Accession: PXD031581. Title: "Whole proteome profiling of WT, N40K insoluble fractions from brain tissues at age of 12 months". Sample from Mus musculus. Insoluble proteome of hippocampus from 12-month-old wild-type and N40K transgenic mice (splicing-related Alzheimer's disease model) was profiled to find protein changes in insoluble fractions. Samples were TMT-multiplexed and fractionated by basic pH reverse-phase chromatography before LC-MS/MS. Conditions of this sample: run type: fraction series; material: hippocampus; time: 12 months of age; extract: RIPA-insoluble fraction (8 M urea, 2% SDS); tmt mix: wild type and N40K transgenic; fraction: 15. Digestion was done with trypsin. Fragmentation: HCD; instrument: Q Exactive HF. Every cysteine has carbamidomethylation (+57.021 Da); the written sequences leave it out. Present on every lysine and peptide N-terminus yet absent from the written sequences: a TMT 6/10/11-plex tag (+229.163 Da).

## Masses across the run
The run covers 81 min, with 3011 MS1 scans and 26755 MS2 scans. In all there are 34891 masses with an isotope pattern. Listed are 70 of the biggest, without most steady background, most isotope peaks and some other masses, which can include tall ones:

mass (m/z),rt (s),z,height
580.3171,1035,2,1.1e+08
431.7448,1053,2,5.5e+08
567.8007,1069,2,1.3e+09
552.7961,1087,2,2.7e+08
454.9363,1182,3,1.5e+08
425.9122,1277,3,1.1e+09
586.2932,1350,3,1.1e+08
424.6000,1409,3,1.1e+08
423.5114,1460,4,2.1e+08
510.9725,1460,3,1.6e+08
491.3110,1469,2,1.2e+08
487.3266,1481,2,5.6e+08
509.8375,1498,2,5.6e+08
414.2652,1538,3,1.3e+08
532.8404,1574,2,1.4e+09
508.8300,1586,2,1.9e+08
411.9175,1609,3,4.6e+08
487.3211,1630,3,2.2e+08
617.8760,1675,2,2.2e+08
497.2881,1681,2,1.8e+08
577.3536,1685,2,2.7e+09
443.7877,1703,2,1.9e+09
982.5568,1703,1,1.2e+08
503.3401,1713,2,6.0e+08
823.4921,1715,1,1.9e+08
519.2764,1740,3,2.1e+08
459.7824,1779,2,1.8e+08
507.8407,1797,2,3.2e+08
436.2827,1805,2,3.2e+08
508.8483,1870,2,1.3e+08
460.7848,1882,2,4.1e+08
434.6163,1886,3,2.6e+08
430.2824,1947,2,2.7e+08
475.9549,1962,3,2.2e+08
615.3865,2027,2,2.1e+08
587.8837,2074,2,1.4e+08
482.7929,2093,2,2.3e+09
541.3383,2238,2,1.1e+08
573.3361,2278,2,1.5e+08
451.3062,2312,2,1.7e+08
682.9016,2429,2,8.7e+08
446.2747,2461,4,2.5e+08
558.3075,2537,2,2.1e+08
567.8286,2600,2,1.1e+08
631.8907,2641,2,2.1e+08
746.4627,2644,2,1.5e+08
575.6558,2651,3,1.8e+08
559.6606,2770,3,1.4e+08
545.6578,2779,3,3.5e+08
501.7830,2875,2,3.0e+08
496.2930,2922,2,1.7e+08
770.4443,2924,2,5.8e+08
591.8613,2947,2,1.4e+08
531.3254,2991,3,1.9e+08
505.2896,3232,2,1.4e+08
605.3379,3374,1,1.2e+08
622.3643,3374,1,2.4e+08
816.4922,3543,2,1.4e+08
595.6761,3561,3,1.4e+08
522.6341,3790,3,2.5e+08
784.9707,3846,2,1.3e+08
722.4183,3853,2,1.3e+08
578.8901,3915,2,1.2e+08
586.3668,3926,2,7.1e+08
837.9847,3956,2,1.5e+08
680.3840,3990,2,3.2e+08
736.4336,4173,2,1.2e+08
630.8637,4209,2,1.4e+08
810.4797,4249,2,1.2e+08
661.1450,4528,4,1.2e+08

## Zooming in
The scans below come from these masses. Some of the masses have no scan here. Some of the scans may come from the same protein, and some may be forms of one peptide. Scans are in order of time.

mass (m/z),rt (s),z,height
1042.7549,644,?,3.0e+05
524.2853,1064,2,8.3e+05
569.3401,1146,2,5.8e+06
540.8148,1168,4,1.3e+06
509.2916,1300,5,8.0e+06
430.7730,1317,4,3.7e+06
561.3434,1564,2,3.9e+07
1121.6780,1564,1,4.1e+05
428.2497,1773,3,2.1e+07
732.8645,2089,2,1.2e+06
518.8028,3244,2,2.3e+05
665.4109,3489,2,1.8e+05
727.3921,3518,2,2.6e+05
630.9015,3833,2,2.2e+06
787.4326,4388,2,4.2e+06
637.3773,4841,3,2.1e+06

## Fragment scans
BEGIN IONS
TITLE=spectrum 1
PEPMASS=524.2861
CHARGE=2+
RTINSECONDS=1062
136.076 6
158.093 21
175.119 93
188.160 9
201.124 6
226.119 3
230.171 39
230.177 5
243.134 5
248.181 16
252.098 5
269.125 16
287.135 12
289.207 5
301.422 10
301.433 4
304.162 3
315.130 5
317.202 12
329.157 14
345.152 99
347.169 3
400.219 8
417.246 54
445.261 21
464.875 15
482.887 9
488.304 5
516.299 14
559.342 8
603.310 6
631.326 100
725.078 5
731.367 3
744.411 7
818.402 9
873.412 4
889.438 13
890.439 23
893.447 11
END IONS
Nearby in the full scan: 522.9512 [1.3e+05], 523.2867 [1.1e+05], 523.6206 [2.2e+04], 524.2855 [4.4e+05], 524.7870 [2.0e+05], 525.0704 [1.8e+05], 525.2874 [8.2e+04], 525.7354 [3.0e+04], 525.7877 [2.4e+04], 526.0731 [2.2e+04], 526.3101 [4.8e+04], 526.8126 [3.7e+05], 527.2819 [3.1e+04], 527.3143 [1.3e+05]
Leading candidate: SQADIER - firm, 99%
What each peak is: y1 at 175.12, y2 at 304.16, y3 at 417.25, y5 at 603.31, y6 at 731.37, b1 at 317.20, b2 at 445.26, b3 at 516.30, b4 at 631.33, b5 at 744.41, y1-NH3 at 158.09, y2-NH3 at 287.14, y3-NH3 at 400.22, a1 at 289.21, a3 at 488.30, internal IE at 243.13, internal QAD at 315.13, intact tag at 230.17

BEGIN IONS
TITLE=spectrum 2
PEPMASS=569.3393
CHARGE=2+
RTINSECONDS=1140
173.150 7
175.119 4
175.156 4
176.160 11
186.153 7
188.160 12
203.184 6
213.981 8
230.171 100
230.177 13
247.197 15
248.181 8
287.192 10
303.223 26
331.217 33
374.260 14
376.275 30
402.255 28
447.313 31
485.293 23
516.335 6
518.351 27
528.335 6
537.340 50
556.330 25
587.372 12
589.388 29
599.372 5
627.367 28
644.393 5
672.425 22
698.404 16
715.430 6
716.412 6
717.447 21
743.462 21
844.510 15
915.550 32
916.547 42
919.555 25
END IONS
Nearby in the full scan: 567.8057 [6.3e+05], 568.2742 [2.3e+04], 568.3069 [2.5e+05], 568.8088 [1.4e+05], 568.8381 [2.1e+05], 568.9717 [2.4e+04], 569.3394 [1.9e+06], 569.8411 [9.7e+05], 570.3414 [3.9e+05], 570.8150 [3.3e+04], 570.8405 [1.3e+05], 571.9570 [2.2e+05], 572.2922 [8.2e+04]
Leading candidate: TAM[+15.9949]AAAK - firm, 99%
What each peak is: y1 at 376.28, y2 at 447.31, y3 at 518.35, y4 at 589.39, b1 at 331.22, b2 at 402.26, y5-CH4SO at 672.43, y6-CH4SO at 743.46, b3-CH4SO at 485.29, b4-CH4SO at 556.33, b5-CH4SO at 627.37, b6-CH4SO at 698.40, a1 at 303.22, a2 at 374.26, precursor-CH4SO++ at 537.34, intact tag at 230.17

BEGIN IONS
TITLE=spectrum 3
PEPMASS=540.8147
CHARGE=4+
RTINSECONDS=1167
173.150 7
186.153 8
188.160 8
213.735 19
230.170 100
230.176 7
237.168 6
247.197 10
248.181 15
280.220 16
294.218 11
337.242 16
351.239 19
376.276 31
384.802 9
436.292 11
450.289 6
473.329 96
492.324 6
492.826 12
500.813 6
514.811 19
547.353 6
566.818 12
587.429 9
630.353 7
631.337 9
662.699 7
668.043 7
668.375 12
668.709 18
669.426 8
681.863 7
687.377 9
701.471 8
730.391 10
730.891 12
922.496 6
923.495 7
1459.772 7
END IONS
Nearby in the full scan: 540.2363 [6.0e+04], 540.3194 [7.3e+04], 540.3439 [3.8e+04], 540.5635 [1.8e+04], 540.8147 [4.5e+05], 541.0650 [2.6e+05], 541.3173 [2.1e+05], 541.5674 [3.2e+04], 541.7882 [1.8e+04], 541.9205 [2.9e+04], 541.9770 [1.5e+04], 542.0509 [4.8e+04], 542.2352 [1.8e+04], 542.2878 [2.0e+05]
Leading candidate: KNPTESSGNTGRPK - firm, 99%
What each peak is: y1 at 376.28, y2 at 473.33, y2++ at 237.17, y9++ at 566.82, y10++ at 631.34, y11++ at 681.86, y12 at 1459.77, y12++ at 730.39, b1 at 587.43, b1++ at 294.22, b2 at 701.47, b2++ at 351.24, b4++ at 450.29, b5++ at 514.81, b8++ at 630.35, b9++ at 687.38, y4-NH3 at 669.43, intact tag at 230.17, y12++ isotope at 730.89

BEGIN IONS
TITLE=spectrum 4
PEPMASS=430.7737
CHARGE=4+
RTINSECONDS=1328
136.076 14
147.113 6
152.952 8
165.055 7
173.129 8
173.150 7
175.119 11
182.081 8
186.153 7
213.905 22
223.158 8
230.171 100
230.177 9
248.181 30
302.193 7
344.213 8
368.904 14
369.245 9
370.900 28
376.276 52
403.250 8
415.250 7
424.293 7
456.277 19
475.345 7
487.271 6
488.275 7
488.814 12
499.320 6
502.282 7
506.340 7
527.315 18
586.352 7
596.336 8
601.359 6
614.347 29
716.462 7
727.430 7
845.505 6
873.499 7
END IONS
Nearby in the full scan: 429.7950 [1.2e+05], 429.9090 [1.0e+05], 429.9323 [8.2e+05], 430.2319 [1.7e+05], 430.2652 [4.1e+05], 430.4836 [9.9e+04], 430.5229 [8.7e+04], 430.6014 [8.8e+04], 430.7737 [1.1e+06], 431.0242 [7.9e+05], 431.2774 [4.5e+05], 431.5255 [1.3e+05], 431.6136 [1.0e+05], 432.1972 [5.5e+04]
Leading candidate: RSASLENKK - good, 90%
What each peak is: y1 at 376.28, y3++ at 424.29, y4++ at 488.81, b6 at 873.50, b2-NH3 at 456.28, b3-NH3 at 527.32, b4-NH3 at 614.35, b5-NH3 at 727.43, a6 at 845.51, intact tag at 230.17

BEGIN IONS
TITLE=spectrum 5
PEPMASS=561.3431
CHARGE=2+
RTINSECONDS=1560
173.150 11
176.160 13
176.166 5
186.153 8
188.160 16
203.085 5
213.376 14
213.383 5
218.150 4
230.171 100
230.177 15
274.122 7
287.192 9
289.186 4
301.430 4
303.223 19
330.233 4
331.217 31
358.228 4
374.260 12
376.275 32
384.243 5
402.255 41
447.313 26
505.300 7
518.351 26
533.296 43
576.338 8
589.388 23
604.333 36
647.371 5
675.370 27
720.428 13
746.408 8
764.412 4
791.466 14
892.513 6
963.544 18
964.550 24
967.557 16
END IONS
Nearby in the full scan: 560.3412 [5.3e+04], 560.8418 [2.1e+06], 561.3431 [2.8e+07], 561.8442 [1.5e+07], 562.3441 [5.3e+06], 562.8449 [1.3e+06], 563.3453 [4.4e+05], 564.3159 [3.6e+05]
Compared with scan 2, this peptide measures about 15.99 Da lighter. The peaks in common include that scan's b1, b2, y1, y2, y3 and y4.
Leading candidate: TAMAAAK - firm, 99%
What each peak is: y1 at 376.28, y2 at 447.31, y3 at 518.35, y4 at 589.39, y5 at 720.43, y6 at 791.47, b1 at 331.22, b2 at 402.26, b3 at 533.30, b4 at 604.33, b5 at 675.37, b6 at 746.41, b2-H2O at 384.24, a1 at 303.22, a2 at 374.26, a3 at 505.30, a4 at 576.34, a5 at 647.37, internal AM at 203.09, internal AMA at 274.12, intact tag at 230.17

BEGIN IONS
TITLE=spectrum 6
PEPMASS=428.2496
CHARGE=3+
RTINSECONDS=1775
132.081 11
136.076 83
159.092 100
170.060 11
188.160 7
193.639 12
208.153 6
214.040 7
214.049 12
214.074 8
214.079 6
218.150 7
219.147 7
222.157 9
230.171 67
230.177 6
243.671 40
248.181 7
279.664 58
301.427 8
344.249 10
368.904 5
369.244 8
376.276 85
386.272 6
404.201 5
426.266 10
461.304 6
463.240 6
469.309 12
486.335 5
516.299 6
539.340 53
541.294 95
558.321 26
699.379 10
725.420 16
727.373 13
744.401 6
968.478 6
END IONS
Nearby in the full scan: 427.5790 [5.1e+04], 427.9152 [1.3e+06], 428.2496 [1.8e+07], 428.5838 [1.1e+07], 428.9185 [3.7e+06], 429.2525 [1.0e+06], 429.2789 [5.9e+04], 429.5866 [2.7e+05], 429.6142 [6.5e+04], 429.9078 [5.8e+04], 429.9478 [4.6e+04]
Leading candidate: no peptide assigned

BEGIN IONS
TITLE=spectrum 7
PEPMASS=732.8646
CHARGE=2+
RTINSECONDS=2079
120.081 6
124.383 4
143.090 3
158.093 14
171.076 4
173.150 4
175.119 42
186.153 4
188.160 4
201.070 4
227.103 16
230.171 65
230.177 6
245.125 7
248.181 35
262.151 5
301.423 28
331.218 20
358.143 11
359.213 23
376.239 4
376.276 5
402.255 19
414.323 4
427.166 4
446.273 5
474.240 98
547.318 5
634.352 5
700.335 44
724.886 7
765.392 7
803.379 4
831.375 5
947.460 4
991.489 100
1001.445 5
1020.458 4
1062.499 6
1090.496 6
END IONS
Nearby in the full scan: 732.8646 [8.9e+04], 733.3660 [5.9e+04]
Leading candidate: EDPEMSTALSR - firm, 99%
What each peak is: y1 at 175.12, y2 at 262.15, y4 at 446.27, y5 at 547.32, y6 at 634.35, y7 at 765.39, y9 at 991.49, b1 at 359.21, b2 at 474.24, b4 at 700.34, b5 at 831.38, b8 at 1090.50, y1-NH3 at 158.09, y2-NH3 at 245.13, b7-H2O at 1001.45, a1 at 331.22, a5 at 803.38, a8 at 1062.50, internal PE at 227.10, internal PEM at 358.14, intact tag at 230.17

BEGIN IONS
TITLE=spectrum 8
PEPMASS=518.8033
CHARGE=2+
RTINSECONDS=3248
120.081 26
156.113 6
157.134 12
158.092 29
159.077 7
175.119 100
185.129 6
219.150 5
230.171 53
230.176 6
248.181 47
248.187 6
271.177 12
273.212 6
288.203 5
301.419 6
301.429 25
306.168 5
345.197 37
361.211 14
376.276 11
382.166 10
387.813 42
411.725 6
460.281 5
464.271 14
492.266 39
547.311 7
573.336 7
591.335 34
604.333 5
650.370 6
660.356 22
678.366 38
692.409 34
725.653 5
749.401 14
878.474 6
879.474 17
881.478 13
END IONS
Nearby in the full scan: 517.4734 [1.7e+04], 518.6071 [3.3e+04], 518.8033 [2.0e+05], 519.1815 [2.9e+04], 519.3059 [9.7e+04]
Leading candidate: DFVSALR - firm, 99%
What each peak is: y1 at 175.12, y2 at 288.20, y6 at 692.41, b1 at 345.20, b2 at 492.27, b3 at 591.34, b4 at 678.37, b5 at 749.40, y1-NH3 at 158.09, y2-NH3 at 271.18, b4-H2O at 660.36, a2 at 464.27, a4 at 650.37, internal AL-CO at 157.13, internal SA at 159.08, internal AL at 185.13, imm(F) at 120.08, intact tag at 230.17

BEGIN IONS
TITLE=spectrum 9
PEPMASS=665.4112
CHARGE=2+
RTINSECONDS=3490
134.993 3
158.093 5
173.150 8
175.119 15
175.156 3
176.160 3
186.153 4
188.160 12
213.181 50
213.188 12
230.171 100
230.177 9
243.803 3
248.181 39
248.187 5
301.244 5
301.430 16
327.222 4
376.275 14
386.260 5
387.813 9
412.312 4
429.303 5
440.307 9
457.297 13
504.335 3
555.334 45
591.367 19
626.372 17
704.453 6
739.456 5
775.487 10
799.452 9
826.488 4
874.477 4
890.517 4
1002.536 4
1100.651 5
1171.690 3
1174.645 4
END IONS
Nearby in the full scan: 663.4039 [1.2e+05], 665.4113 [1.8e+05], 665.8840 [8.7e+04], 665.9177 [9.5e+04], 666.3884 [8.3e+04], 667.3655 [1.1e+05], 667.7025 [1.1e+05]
Leading candidate: PLDAISQK - firm, 99%
What each peak is: y1 at 376.28, y2 at 504.34, y3 at 591.37, y4 at 704.45, y5 at 775.49, y6 at 890.52, b1 at 327.22, b2 at 440.31, b3 at 555.33, b4 at 626.37, b5 at 739.46, b6 at 826.49, a2 at 412.31, intact tag at 230.17

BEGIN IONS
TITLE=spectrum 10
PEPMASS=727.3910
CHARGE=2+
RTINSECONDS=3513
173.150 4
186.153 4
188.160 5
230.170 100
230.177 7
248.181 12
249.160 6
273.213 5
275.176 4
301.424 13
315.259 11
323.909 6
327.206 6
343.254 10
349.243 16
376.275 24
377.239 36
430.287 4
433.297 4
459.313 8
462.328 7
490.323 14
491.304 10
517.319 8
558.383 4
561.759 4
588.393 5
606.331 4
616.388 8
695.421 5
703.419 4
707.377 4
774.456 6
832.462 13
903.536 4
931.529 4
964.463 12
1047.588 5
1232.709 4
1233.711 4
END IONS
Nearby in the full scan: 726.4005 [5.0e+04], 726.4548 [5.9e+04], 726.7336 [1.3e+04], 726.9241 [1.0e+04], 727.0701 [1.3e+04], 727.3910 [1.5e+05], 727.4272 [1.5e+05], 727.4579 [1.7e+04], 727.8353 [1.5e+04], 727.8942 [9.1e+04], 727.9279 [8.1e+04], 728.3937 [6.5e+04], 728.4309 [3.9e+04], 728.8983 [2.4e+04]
Leading candidate: FLPCTDDK - firm, 99%
What each peak is: y1 at 376.28, y2 at 491.30, y3 at 606.33, y4 at 707.38, y6 at 964.46, b1 at 377.24, b2 at 490.32, a1 at 349.24, a2 at 462.33, intact tag at 230.17

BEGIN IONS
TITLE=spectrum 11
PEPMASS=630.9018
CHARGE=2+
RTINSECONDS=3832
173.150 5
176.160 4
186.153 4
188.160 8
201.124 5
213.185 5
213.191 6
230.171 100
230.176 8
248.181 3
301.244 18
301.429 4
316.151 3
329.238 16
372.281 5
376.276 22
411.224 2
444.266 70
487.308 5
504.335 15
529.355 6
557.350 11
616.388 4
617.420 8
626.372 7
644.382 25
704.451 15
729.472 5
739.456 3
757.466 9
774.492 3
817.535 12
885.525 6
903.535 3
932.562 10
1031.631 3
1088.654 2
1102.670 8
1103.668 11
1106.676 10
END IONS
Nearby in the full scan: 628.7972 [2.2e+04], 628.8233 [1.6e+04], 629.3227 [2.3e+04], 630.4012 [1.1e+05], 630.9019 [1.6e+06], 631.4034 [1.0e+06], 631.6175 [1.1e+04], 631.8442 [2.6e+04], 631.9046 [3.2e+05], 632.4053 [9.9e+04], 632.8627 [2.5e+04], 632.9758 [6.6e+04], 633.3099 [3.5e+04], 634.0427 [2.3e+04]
Leading candidate: VDISLQK - firm, 99%
What each peak is: y1 at 376.28, y2 at 504.34, y3 at 617.42, y4 at 704.45, y5 at 817.54, y6 at 932.56, b1 at 329.24, b2 at 444.27, b3 at 557.35, b4 at 644.38, b5 at 757.47, b6 at 885.53, y2-NH3 at 487.31, b4-H2O at 626.37, b5-H2O at 739.46, a1 at 301.24, a3 at 529.36, a4 at 616.39, a5 at 729.47, internal IS at 201.12, internal DIS at 316.15, intact tag at 230.17

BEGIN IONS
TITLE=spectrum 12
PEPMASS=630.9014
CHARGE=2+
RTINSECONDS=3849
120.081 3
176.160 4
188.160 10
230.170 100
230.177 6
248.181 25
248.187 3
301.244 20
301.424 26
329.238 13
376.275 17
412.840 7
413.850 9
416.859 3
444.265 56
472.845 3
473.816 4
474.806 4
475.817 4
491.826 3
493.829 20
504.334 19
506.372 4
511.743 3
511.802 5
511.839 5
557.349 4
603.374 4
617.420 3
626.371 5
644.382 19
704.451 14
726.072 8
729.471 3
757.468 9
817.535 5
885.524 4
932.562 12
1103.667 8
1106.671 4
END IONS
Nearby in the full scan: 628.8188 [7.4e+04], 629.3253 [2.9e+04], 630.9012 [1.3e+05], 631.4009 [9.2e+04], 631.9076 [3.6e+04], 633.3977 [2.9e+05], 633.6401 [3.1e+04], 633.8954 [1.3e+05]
The same precursor as scan 11 and at about the same time. The peaks in common include that scan's b5, b6, y1, y2, y3, y4, y5 and y6.
Leading candidate: VDISLQK - firm, 99%
What each peak is: y1 at 376.28, y2 at 504.33, y3 at 617.42, y4 at 704.45, y5 at 817.54, y6 at 932.56, b1 at 329.24, b2 at 444.27, b3 at 557.35, b4 at 644.38, b5 at 757.47, b6 at 885.52, b4-H2O at 626.37, a1 at 301.24, a5 at 729.47, intact tag at 230.17

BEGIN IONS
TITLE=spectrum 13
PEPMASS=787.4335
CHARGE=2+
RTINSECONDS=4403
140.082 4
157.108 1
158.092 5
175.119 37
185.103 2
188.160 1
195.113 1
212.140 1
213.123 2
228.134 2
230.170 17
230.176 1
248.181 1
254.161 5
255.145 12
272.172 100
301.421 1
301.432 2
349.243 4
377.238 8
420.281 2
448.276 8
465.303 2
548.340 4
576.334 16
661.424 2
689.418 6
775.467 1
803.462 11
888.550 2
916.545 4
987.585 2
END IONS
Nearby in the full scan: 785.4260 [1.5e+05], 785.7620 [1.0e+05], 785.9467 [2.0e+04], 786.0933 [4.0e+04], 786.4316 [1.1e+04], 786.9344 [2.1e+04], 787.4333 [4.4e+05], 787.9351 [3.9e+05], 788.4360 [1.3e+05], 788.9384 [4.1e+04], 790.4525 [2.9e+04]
Leading candidate: FAQLNLAAEDPR - firm, 99%
What each peak is: y1 at 175.12, y2 at 272.17, b1 at 377.24, b2 at 448.28, b3 at 576.33, b4 at 689.42, b5 at 803.46, b6 at 916.55, b7 at 987.59, y1-H2O at 157.11, y1-NH3 at 158.09, y2-H2O at 254.16, y2-NH3 at 255.15, a1 at 349.24, a2 at 420.28, a3 at 548.34, a4 at 661.42, a5 at 775.47, a6 at 888.55, internal LN at 228.13, intact tag at 230.17

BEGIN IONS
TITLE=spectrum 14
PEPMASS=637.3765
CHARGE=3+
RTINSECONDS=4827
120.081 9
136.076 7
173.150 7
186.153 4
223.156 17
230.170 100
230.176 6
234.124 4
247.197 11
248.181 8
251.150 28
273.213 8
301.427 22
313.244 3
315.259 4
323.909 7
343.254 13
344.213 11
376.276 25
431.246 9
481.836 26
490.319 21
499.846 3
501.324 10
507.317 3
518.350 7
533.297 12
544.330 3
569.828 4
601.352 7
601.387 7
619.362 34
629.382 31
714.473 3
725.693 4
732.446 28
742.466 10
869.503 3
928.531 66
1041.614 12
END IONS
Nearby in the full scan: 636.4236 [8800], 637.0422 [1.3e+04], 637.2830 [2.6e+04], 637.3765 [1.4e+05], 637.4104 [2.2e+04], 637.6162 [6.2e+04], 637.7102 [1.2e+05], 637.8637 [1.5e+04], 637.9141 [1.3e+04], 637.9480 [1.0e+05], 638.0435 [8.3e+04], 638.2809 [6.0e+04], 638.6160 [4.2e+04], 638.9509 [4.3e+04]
Leading candidate: LGTQLADLHLENK - firm, 99%
What each peak is: y1 at 376.28, y2 at 490.32, y3 at 619.36, y4 at 732.45, y5 at 869.50, b1 at 343.25, b3 at 501.32, b4 at 629.38, b5 at 742.47, b7 at 928.53, b8 at 1041.61, y3-H2O at 601.35, a1 at 315.26, a4 at 601.39, a5 at 714.47, internal LH-CO at 223.16, internal LH at 251.15, intact tag at 230.17

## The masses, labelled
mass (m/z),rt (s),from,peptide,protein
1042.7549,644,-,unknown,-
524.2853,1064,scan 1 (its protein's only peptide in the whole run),SQADIER,Osbpl3 (rests on one peptide)
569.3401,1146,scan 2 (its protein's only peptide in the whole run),TAM[+15.9949]AAAK,Rpl24 (rests on one peptide)
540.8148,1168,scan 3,KNPTESSGNTGRPK,Gpr158
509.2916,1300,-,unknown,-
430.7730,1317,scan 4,RSASLENKK,Tjp1
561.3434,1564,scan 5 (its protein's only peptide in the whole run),TAMAAAK,Rpl24 (rests on one peptide)
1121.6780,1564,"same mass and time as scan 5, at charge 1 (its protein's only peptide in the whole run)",TAMAAAK,Rpl24 (rests on one peptide)
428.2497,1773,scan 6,unknown,-
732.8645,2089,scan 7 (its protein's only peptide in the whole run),EDPEMSTALSR,Fam131b (rests on one peptide)
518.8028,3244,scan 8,DFVSALR,Arfgef1
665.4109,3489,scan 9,PLDAISQK,Arfgef1
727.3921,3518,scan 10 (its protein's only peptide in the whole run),FLPCTDDK,Dcaf6 (rests on one peptide)
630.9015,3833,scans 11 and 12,VDISLQK,Gpr158
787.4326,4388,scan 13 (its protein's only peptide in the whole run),FAQLNLAAEDPR,Cntn2 (rests on one peptide)
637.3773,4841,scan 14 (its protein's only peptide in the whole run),LGTQLADLHLENK,Fn3krp (rests on one peptide)

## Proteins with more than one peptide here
- Scans 3, 11 and 12: 2 peptides of Metabotropic glycine receptor (Gpr158, Q8C419). These scans cover residues 306-312 and 790-803 of its 1200 residues.
- Scans 8 and 9: 2 peptides of Brefeldin A-inhibited guanine nucleotide-exchange protein 1 (Arfgef1, G3X9K3). These scans cover residues 773-779 and 1558-1565 of its 1846 residues.